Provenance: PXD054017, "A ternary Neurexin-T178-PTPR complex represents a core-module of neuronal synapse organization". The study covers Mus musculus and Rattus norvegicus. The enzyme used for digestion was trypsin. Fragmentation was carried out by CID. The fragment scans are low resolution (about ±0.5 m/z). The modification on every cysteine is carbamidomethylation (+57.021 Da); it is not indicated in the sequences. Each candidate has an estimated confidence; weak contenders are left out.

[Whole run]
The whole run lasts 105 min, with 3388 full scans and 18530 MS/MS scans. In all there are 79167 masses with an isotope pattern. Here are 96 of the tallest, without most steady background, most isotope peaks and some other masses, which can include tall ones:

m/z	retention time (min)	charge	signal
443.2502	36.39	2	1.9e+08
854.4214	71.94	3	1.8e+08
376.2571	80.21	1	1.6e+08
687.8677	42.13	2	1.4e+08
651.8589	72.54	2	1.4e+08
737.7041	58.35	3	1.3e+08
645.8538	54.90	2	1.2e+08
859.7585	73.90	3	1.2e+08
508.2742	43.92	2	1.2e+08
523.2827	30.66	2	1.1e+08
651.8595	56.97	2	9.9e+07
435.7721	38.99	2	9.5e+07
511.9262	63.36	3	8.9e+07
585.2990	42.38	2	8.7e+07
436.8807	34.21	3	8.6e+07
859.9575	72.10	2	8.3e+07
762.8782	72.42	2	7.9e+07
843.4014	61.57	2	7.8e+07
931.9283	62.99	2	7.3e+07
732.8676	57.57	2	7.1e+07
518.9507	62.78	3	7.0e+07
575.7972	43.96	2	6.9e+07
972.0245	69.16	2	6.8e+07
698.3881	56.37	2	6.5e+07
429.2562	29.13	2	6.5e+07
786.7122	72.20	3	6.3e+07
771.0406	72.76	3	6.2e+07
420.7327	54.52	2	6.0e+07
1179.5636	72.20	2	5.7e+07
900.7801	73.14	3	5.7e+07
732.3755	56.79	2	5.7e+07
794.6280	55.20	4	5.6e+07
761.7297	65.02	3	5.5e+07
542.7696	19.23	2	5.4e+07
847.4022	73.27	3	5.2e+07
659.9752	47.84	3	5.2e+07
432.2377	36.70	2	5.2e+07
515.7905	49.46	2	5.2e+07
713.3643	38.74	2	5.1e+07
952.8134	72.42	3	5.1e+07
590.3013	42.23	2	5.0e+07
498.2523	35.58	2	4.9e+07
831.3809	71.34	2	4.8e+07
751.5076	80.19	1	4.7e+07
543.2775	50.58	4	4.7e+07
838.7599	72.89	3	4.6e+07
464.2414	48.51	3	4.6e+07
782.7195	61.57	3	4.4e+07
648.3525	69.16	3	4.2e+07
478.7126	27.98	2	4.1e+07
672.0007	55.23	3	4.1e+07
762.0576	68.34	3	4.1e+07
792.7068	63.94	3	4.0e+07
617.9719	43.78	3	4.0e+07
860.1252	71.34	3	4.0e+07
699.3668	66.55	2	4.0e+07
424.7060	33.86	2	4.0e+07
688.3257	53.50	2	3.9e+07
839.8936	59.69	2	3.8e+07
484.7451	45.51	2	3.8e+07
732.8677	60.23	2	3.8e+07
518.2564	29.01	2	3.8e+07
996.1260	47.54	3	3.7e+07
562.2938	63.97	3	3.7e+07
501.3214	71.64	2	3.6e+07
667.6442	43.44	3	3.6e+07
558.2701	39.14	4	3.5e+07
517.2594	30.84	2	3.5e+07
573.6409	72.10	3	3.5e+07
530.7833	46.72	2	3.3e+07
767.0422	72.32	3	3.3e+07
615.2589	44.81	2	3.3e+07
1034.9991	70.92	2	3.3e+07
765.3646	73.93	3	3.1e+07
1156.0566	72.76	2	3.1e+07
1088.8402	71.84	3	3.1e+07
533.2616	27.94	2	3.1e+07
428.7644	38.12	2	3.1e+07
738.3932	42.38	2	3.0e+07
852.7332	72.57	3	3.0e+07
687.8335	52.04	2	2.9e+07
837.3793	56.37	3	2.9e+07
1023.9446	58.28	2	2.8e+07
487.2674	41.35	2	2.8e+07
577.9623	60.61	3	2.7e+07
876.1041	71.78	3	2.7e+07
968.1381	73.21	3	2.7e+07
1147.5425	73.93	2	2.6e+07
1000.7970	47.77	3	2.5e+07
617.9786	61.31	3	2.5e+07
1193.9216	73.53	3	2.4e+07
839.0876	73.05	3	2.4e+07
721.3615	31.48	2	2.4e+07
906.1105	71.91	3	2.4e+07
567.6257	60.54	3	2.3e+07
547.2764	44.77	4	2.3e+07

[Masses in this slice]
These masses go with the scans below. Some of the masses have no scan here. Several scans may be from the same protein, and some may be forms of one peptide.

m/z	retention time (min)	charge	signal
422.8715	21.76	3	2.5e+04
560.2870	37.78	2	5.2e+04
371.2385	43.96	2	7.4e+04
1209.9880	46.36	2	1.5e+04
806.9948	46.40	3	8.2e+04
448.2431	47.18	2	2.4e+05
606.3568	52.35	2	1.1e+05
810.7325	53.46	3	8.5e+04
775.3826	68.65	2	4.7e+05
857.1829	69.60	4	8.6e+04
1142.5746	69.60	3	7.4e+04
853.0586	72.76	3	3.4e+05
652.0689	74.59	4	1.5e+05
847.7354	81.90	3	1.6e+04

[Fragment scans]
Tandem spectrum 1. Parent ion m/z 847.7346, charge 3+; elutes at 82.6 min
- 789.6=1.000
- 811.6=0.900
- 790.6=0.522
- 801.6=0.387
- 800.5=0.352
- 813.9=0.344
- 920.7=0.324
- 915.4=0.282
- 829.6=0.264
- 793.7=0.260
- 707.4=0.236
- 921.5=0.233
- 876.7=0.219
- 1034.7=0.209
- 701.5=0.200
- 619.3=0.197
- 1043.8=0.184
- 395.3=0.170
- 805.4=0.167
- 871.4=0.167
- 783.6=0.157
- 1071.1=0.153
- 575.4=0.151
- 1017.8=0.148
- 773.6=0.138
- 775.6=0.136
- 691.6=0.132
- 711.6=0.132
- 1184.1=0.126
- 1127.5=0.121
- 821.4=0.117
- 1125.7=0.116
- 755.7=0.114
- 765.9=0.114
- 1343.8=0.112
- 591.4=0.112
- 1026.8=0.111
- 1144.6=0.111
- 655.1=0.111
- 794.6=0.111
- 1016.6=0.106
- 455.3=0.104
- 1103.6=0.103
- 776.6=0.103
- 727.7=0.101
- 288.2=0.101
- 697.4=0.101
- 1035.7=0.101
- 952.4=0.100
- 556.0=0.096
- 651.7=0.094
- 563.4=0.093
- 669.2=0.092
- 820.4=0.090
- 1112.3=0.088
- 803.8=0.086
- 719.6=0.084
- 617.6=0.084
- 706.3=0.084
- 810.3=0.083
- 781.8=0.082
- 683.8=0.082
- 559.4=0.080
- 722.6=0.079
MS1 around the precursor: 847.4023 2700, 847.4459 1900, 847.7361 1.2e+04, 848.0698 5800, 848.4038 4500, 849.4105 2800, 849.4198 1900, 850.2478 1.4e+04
Annotated peaks:
* 288.2 = y2 +LR
* 813.9 = y13^2+
* 871.4 = y14^2+ +D
* 920.7 = y15^2+ +V
* 455.3 = b3 +YQY
* 701.5 = b5 +FV
* 800.5 = b6 +V
* 915.4 = b7 +D
* 1343.8 = b11
* 876.7 = b14^2+ +YNM
* 1071.1 = b17^2+ +PEY
* 1127.5 = b18^2+ +I
* 1184.1 = b19^2+ +L
* 1125.7 = y18^2+ or b9-H2O
Proposed peptide: YQYFVVDPMAEYNMPEYILR
P(correct): 90%
Other contenders: -
Protein: Receptor-type tyrosine-protein phosphatase S (Q4JFL7, Rattus norvegicus)

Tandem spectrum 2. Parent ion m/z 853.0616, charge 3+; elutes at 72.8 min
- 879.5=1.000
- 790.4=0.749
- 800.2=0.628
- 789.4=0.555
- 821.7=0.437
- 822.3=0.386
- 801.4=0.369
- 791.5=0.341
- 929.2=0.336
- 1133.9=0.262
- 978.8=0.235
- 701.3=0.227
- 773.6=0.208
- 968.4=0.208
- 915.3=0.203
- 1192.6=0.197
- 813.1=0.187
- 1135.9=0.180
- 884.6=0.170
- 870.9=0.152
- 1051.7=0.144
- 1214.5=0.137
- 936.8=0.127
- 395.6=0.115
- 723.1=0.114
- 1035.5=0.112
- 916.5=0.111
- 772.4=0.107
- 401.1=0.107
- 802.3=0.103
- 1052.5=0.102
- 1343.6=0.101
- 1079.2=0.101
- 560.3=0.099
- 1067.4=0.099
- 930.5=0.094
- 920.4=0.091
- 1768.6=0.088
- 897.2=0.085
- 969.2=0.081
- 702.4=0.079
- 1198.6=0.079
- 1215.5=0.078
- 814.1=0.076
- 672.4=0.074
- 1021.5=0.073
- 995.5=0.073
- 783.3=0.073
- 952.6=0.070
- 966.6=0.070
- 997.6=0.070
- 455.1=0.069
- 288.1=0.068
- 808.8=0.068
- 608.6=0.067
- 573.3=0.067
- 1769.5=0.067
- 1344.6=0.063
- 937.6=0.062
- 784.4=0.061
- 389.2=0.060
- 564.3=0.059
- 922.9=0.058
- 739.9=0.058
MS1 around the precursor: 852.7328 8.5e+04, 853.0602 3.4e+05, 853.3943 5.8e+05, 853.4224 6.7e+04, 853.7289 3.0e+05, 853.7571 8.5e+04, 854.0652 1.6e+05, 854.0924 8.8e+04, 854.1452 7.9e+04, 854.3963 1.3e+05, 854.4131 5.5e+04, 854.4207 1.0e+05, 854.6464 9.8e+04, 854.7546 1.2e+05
Compared with scan 1, the neutral mass is about 15.98 Da heavier. The peaks in common include scan 1's b3, b5, b6, b7 and y2. Shifted by that mass, divided by the ion's charge: that scan's b14^2+ to 884.6, b17^2+ to 1079.2, b18^2+ to 1135.9, y13^2+ to 821.7, y14^2+ to 879.5.
Annotated peaks:
* 288.1 = y2 +LR
* 564.3 = y4 +YI
* 790.4 = y6 +PE
* 395.6 = y6^2+
* 773.6 = y12^2+
* 821.7 = y13^2+ +P
* 879.5 = y14^2+ +D
* 929.2 = y15^2+ +V
* 978.8 = y16^2+ +V
* 1133.9 = y18^2+ +YF
* 455.1 = b3 +YQY
* 701.3 = b5 +FV
* 800.2 = b6 +V
* 915.3 = b7 +D
* 884.6 = b14^2+
* 997.6 = b16^2+ +PE
* 1079.2 = b17^2+ +Y
* 1135.9 = b18^2+ +I
* 772.4 = y6-H2O
* 783.3 = b6-NH3
* 995.5 = b8-NH3
* 401.1 = y3 or b6^2+
* 870.9 = y14-NH3^2+ or y14-H2O^2+
* 920.4 = y7-NH3 or y15-NH3^2+
* 1051.7 = y8 or y17^2+
* 1214.5 = y9 or b10
* 1343.6 = y10 or b11
* 702.4 = b5 M+1
* 791.5 = y6 M+1
* 916.5 = b7 M+1
Proposed peptide: YQYFVVDPMAEYNM[Oxidation]PEYILR
P(correct): 99%
Other contenders: -
Protein: Receptor-type tyrosine-protein phosphatase S (Q4JFL7, Rattus norvegicus)

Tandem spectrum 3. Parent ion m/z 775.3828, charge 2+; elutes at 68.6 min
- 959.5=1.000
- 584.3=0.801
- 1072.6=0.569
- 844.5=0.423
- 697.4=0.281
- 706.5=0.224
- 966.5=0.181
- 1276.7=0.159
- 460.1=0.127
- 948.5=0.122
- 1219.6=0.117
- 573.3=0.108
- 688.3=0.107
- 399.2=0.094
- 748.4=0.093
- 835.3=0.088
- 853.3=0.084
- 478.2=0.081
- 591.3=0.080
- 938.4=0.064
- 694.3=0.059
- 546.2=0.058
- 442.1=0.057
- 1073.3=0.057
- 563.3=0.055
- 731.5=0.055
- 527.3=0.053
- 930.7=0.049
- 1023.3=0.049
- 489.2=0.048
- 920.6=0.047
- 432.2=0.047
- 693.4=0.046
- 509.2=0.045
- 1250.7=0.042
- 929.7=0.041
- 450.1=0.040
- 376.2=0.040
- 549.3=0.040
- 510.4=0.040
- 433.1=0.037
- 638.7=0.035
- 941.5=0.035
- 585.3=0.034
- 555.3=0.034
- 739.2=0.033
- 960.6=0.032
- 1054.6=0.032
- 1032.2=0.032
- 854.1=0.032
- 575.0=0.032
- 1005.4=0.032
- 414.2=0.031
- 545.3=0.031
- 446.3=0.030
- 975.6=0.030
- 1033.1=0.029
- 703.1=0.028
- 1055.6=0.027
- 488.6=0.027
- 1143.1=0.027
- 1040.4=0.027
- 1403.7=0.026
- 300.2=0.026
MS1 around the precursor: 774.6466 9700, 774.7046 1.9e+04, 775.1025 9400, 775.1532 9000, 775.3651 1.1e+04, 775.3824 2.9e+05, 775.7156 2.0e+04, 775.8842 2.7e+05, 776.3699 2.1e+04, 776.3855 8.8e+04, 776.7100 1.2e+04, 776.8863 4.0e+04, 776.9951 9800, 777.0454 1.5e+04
Annotated peaks:
* 591.3 = y5
* 706.5 = y6 +D
* 920.6 = y8 +TL
* 731.5 = b6
* 844.5 = b7 +L
* 959.5 = b8 +D
* 1219.6 = b10 +FL
* 1403.7 = b12 +SP
* 450.1 = b4-NH3
* 941.5 = b8-H2O
* 960.6 = b8 M+1
Proposed peptide: NSQHYTLDFLSPK
P(correct): 85%
Other contenders: NSQHYTLDLFSPK, probability 5%
Protein: Zinc finger and BTB domain containing 16 (Zbtb16, Q3UQ17, Mus musculus)

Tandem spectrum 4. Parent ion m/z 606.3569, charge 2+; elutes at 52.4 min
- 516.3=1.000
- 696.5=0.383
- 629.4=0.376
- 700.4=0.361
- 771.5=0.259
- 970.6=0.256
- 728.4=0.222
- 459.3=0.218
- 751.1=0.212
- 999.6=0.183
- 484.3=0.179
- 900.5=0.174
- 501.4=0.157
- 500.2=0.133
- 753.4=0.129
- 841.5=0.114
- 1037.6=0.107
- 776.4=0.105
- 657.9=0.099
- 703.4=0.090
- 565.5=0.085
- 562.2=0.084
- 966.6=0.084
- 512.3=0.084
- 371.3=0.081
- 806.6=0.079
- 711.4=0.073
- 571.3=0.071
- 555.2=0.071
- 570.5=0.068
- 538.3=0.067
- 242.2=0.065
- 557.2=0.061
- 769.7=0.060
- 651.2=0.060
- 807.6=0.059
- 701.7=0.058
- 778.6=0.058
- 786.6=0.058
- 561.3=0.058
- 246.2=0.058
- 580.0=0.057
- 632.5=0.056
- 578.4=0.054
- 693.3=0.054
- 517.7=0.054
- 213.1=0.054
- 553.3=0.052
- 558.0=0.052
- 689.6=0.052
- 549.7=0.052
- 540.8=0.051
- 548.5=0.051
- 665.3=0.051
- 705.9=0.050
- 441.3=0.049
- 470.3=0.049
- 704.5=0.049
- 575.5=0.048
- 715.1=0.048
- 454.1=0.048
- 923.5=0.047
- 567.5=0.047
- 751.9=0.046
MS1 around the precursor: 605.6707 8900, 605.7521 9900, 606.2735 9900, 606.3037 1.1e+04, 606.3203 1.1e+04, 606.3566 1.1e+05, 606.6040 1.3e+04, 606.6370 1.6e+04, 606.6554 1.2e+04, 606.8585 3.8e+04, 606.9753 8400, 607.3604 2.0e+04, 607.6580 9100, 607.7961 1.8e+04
Annotated peaks:
* 246.2 = y2 +AR
* 459.3 = y4 +NV
* 516.3 = y5 +G
* 629.4 = y6 +L
* 700.4 = y7 +A
* 771.5 = y8 +A
* 900.5 = y9 +E
* 999.6 = y10 +V
* 500.2 = y10^2+
* 213.1 = b2 +LV
* 512.3 = b5 +VEA
* 696.5 = b7 +AL
* 753.4 = b8 +G
* 966.6 = b10 +NV
* 1037.6 = b11 +A
* 484.3 = a5
Proposed peptide: LVVEAALGNVAR
P(correct): 99%
Other contenders: -
Protein: E3 ubiquitin-protein ligase MIB2 (Mib2, Q8R516, Mus musculus)

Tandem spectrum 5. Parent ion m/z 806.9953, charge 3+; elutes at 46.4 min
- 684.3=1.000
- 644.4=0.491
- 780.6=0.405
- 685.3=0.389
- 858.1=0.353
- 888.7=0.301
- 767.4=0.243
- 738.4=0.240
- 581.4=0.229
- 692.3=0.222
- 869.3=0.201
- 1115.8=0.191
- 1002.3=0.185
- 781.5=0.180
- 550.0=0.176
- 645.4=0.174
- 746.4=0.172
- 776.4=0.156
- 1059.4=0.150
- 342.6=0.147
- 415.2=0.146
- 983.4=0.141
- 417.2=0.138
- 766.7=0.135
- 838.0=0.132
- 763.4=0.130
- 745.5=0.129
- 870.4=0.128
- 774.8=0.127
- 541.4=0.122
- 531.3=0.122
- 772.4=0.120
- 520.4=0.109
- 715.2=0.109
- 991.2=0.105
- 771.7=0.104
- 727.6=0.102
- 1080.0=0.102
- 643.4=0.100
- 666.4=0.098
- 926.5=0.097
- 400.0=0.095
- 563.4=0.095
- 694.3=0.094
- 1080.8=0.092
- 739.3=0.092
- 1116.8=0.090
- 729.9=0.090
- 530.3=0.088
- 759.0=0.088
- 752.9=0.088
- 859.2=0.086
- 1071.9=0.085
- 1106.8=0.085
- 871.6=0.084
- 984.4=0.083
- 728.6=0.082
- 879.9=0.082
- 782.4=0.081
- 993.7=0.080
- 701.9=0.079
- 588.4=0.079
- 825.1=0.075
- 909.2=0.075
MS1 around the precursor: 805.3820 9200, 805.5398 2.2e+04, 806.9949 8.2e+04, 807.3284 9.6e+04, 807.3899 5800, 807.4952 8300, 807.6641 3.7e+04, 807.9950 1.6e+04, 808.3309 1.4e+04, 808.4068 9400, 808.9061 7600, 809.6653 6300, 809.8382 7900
Annotated peaks:
* 415.2 = y4
* 530.3 = y5 +D
* 684.3 = y7 +PG
* 869.3 = y9 +AN
* 926.5 = y10 +G
* 983.4 = y11 +G
* 550.0 = y12^2+ +D
* 780.6 = y16^2+
* 838.0 = y17^2+ +D
* 888.7 = y18^2+ +T
* 1115.8 = y22^2+
* 417.2 = b3 +[Acetyl]-M[Oxidation]LN
* 531.3 = b4 +N
* 644.4 = b5 +L
* 745.5 = b6 +T
* 666.4 = y7-H2O
* 645.4 = b5 M+1
* 685.3 = y7 M+1
* 870.4 = y9 M+1
* 984.4 = y11 M+1
Proposed peptide: [Acetyl]-M[Oxidation]LNNLTDCEDGDGGANPGDGNPK
P(correct): 99%
Other contenders: -
Protein: Isoform 2 of Solute carrier family 12 member 5 (Slc12a5, Q91V14-2, Mus musculus) (or a close relative)

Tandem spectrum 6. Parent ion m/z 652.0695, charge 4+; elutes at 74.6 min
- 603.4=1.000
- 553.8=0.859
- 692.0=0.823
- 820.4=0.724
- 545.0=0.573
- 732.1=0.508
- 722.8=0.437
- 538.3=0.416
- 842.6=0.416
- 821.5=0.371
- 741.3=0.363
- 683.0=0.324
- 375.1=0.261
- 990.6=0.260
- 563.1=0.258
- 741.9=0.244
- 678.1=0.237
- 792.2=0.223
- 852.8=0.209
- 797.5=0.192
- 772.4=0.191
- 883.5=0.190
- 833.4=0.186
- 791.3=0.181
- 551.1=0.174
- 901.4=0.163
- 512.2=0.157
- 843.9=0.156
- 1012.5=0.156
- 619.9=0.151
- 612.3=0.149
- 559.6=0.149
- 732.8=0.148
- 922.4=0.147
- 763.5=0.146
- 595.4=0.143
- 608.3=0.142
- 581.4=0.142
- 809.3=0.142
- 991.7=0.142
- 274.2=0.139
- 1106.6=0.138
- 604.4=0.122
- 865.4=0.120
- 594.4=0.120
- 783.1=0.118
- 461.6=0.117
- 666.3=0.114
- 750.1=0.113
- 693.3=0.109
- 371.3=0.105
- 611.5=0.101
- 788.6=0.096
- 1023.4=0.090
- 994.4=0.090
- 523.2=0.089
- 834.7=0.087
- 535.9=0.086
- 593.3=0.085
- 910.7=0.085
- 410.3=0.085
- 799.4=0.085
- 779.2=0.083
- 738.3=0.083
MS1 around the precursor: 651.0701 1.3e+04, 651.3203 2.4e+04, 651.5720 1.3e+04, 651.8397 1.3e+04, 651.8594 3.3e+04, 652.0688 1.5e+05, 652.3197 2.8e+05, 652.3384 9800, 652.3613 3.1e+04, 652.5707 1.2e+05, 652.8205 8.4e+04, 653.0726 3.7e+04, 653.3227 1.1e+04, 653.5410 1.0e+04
Annotated peaks: no assignments
Proposed peptide: unassigned

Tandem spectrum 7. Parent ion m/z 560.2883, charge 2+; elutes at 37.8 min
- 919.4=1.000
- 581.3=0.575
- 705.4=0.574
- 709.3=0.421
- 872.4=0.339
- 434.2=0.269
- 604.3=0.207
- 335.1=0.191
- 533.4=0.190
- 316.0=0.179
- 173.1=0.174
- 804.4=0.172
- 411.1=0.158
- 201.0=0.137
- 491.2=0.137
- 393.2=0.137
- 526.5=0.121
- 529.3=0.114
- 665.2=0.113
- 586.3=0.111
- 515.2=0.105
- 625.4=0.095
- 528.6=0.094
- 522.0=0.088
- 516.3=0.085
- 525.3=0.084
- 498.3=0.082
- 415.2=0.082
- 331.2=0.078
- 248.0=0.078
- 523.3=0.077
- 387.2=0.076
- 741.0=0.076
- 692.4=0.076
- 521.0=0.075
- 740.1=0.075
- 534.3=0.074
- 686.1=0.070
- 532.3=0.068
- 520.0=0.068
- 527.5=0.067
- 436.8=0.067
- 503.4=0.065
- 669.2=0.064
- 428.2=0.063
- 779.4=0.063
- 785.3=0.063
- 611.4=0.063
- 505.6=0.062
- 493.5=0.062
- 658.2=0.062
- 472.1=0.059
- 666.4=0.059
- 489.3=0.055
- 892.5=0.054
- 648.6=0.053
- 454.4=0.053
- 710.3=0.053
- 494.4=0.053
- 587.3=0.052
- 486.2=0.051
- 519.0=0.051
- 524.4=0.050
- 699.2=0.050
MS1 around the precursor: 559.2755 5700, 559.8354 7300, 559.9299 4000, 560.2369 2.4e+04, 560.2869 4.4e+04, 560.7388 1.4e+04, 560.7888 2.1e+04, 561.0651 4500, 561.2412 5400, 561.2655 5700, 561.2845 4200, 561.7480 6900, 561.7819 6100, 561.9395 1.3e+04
Annotated peaks:
* 331.2 = y3 +SPK
* 491.2 = y4 +C
* 604.3 = y5 +I
* 705.4 = y6 +T
* 804.4 = y7 +V
* 919.4 = y8 +D
* 201.0 = b2 +TV
* 316.0 = b3 +D
* 415.2 = b4 +V
* 586.3 = y5-H2O
* 498.3 = b5-H2O
* 611.4 = b6-H2O
* 173.1 = a2
* 387.2 = a4
Proposed peptide: TVDVTICSPK
P(correct): 99%
Other contenders: -
Protein: Protocadherin-19 (Pcdh19, Q80TF3, Mus musculus)

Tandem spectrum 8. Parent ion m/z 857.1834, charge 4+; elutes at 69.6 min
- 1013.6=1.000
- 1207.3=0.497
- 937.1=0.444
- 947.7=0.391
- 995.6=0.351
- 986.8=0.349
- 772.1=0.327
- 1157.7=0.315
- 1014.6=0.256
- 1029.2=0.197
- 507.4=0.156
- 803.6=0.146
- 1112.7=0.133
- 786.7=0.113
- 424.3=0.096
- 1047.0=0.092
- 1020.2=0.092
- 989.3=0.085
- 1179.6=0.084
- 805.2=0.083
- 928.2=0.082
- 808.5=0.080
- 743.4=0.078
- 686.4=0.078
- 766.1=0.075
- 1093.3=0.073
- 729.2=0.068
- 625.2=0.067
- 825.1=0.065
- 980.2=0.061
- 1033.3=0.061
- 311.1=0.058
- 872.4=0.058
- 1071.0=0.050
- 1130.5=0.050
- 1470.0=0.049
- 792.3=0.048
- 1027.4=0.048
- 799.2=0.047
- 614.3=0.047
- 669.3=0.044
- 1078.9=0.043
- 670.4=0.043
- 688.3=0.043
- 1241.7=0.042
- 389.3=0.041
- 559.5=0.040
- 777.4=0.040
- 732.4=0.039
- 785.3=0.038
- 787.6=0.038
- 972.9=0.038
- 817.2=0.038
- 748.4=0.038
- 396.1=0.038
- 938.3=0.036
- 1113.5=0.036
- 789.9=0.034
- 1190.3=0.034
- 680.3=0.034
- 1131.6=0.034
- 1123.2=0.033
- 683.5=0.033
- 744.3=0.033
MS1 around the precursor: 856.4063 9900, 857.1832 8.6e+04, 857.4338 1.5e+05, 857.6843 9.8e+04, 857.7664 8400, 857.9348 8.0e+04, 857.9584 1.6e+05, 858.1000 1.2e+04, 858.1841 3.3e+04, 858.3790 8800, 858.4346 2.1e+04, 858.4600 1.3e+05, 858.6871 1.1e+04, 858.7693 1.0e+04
Annotated peaks:
* 389.3 = y3 +TLR
* 559.5 = y5 +AV
* 803.6 = y7 +DE
* 1013.6 = y9 +PL
* 507.4 = y9^2+
* 1112.7 = y10 +V
* 1241.7 = y11 +E
* 928.2 = y16^2+
* 786.7 = b15^2+
* 947.7 = b18^2+ +PPQ
* 1029.2 = b19^2+ +Y
* 1093.3 = b20^2+ +Q
* 1157.7 = b21^2+ +E
* 1207.3 = b22^2+ +V
* 1470.0 = b27^2+
* 311.1 = b3-H2O
* 424.3 = b4-H2O
* 1020.2 = b19-H2O^2+
* 995.6 = y27^3+ or y9-H2O
* 1014.6 = y9 M+1
Proposed peptide: EQALPVGGVELHPEDPPQYQEVPLDEAVTLR
P(correct): 99%
Other contenders: -
Protein: Transmembrane protein 132A (Tmem132a, Q922P8, Mus musculus)

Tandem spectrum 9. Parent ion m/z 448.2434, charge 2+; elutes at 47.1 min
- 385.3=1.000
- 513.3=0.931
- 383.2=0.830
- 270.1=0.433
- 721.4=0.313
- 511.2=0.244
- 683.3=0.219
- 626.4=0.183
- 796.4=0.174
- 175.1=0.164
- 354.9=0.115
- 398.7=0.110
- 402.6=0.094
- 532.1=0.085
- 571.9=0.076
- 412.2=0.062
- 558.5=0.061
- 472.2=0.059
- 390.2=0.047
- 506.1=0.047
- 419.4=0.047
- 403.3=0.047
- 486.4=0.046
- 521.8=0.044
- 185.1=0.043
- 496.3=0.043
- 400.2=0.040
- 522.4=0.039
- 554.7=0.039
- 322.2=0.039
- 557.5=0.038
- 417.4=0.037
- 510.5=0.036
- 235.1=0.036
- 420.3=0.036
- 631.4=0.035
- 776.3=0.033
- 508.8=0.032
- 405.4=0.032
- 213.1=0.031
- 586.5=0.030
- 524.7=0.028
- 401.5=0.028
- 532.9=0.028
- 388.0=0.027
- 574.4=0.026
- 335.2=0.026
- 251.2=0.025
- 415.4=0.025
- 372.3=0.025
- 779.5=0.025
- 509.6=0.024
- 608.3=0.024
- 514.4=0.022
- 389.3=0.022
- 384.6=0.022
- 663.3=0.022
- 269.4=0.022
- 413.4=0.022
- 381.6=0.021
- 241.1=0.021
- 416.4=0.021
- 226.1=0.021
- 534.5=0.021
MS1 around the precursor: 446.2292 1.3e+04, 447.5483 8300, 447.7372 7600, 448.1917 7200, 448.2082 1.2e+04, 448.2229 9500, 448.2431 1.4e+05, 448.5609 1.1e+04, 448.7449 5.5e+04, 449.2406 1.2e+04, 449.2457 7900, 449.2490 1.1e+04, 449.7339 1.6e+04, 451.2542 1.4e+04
Annotated peaks:
* 175.1 = y1 +R
* 383.2 = y3 +AH
* 511.2 = y4 +Q
* 626.4 = y5 +D
* 270.1 = b2 +RL
* 385.3 = b3 +D
* 513.3 = b4 +Q
* 721.4 = b6 +AH
* 608.3 = y5-H2O
* 496.3 = b4-NH3
* 514.4 = b4 M+1
Proposed peptide: RLDQAHR
P(correct): 70%
Other contenders: -
Protein: Required for excision 1-B domain-containing protein (Rex1bd, Q9CYZ6, Mus musculus), if the peptide is right

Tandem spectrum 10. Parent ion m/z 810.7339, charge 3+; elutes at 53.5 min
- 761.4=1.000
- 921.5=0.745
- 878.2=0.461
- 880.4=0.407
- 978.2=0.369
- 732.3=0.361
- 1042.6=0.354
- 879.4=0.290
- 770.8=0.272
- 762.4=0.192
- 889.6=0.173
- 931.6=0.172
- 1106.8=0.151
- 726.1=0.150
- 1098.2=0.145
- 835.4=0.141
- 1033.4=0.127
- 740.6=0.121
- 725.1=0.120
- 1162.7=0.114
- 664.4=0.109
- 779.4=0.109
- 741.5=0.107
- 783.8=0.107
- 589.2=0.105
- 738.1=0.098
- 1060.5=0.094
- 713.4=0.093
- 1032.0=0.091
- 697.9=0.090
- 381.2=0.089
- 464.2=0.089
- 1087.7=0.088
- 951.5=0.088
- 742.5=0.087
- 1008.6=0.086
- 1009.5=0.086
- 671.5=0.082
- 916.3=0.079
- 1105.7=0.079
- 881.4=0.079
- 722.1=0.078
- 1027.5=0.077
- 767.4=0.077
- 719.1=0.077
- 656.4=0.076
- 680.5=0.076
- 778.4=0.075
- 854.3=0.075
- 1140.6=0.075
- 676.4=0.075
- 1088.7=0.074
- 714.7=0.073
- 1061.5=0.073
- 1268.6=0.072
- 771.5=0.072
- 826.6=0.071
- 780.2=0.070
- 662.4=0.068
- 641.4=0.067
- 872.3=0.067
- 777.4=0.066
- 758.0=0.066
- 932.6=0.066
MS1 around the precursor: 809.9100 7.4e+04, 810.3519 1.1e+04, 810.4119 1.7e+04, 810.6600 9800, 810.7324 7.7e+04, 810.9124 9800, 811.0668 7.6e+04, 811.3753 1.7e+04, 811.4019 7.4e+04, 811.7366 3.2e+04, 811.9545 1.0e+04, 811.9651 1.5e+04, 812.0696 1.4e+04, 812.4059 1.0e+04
Annotated peaks:
* 464.2 = y4
* 664.4 = y6 +SL
* 761.4 = y7 +P
* 381.2 = y7^2+
* 889.6 = y8 +Q
* 1105.7 = y10 +SE
* 1162.7 = y11 +G
* 770.8 = y14^2+ +HIQ
* 878.2 = y16^2+ +TL
* 921.5 = y17^2+ +S
* 978.2 = y18^2+ +L
* 1042.6 = y19^2+ +E
* 1106.8 = y20^2+ +Q
* 738.1 = y20^3+
* 589.2 = b5
* 676.4 = b6 +S
* 777.4 = b7 +T
* 1027.5 = b9 +LH
* 1140.6 = b10 +I
* 1268.6 = b11 +Q
* 835.4 = b15^2+
* 697.9 = b13-H2O^2+
* 826.6 = b15-H2O^2+
* 762.4 = y7 M+1
Proposed peptide: SMQELSTLHIQGSEQPSLTTSR
P(correct): 50%
Other contenders: SMQELSTIHIQGSEQPSLTTSR, probability 50%
Protein: A-type voltage-gated potassium channel KCND3 (Kcnd3, Q9Z0V1, Mus musculus)

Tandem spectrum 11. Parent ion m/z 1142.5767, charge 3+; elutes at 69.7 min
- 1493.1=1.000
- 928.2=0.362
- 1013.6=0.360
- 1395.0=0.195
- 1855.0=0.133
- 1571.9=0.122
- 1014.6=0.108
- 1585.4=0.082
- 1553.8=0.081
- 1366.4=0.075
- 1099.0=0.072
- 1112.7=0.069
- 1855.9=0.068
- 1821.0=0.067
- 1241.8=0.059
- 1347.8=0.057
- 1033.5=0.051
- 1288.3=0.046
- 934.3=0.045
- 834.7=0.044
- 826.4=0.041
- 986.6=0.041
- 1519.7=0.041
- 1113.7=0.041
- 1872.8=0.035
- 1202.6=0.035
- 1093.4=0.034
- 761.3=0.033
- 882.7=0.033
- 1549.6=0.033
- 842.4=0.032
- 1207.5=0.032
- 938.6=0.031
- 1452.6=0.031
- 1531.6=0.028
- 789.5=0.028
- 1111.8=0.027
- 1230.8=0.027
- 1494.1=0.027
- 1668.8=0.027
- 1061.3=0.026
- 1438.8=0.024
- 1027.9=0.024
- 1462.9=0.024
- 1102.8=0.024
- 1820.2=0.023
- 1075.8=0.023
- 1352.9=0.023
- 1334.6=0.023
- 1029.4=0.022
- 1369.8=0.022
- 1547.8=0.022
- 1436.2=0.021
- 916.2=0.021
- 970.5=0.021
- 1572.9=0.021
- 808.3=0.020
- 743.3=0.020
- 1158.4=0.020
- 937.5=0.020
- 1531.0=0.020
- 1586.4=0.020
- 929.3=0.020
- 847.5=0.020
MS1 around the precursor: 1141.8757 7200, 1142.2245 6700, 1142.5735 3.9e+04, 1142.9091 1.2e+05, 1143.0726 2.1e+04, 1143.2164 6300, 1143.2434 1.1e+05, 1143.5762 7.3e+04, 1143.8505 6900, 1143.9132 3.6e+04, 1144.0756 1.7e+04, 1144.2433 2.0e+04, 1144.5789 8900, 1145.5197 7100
Same neutral mass as scan 8, in a different charge state and at about the same time. The peaks in common include scan 8's y9, y10, y11 and y16^2+.
Annotated peaks:
* 1013.6 = y9
* 1112.7 = y10 +V
* 1241.8 = y11 +E
* 1855.0 = y16
* 928.2 = y16^2+
* 1288.3 = y22^2+
* 1366.4 = y24^2+ +GV
* 1395.0 = y25^2+ +G
* 1493.1 = y27^2+ +PV
* 1230.8 = b12
* 1571.9 = b15 +PED
* 1668.8 = b16 +P
* 1553.8 = b15-H2O
* 1014.6 = y9 M+1
* 1113.7 = y10 M+1
* 1572.9 = b15 M+1
* 1855.9 = y16 M+1
Proposed peptide: EQALPVGGVELHPEDPPQYQEVPLDEAVTLR
P(correct): 99%
Other contenders: -
Protein: Transmembrane protein 132A (Tmem132a, Q922P8, Mus musculus)

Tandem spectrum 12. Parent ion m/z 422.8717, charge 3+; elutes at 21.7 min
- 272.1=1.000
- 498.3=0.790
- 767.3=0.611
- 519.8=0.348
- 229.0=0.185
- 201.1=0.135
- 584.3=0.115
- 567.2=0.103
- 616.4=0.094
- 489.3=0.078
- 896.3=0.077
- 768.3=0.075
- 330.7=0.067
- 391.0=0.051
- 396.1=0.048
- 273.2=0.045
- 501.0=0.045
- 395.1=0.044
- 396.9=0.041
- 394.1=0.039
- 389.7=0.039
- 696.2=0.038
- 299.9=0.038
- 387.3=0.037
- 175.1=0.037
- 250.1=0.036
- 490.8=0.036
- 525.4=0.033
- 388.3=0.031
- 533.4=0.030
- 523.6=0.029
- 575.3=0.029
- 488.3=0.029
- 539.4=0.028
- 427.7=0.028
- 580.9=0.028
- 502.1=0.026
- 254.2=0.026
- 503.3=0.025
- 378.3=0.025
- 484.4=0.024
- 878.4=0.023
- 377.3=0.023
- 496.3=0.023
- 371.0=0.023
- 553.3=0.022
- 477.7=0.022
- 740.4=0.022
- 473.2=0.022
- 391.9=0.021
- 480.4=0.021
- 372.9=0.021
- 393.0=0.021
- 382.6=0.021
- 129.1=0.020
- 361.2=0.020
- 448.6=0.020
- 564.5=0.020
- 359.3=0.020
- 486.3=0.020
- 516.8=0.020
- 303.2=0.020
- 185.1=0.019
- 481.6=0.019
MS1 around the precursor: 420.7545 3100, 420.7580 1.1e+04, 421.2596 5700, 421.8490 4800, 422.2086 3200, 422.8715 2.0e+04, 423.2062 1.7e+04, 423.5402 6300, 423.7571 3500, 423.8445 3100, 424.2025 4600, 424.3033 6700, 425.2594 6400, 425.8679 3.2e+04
Annotated peaks:
* 175.1 = y1 +R
* 519.8 = y9^2+
* 584.3 = y10^2+ +E
* 229.0 = b2 +VE
* 498.3 = b9^2+
* 201.1 = a2
* 272.1 = y2 or a3
Proposed peptide: VEAENTHVDPR
P(correct): 99%
Other contenders: -
Protein: Cadherin-10 (Cdh10, P70408, Mus musculus)

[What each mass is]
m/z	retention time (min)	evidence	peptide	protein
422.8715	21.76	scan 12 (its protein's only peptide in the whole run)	VEAENTHVDPR	Cdh10 (rests on one peptide)
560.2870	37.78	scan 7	TVDVTICSPK	Pcdh19
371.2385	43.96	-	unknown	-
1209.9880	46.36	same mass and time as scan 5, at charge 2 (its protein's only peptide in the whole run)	[Acetyl]-M[Oxidation]LNNLTDCEDGDGGANPGDGNPK	Slc12a5 (or a close relative) (rests on one peptide)
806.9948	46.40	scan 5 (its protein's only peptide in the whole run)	[Acetyl]-M[Oxidation]LNNLTDCEDGDGGANPGDGNPK	Slc12a5 (or a close relative) (rests on one peptide)
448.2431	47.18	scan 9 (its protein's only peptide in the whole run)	RLDQAHR (uncertain)	Rex1bd, if the peptide is right (rests on one peptide)
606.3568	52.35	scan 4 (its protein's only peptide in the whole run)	LVVEAALGNVAR	Mib2 (rests on one peptide)
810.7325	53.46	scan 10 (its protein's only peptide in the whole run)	SMQELSTLHIQGSEQPSLTTSR (I or L uncertain)	Kcnd3 (rests on one peptide)
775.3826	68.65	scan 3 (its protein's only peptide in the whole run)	NSQHYTLDFLSPK	Zbtb16 (rests on one peptide)
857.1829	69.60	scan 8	EQALPVGGVELHPEDPPQYQEVPLDEAVTLR	Tmem132a
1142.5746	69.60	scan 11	EQALPVGGVELHPEDPPQYQEVPLDEAVTLR	Tmem132a
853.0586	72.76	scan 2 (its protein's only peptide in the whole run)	YQYFVVDPMAEYNM[Oxidation]PEYILR	Receptor-type tyrosine-protein phosphatase S (Q4JFL7) (rests on one peptide)
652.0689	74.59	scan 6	unknown	-
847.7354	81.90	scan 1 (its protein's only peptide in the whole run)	YQYFVVDPMAEYNMPEYILR	Receptor-type tyrosine-protein phosphatase S (Q4JFL7) (rests on one peptide)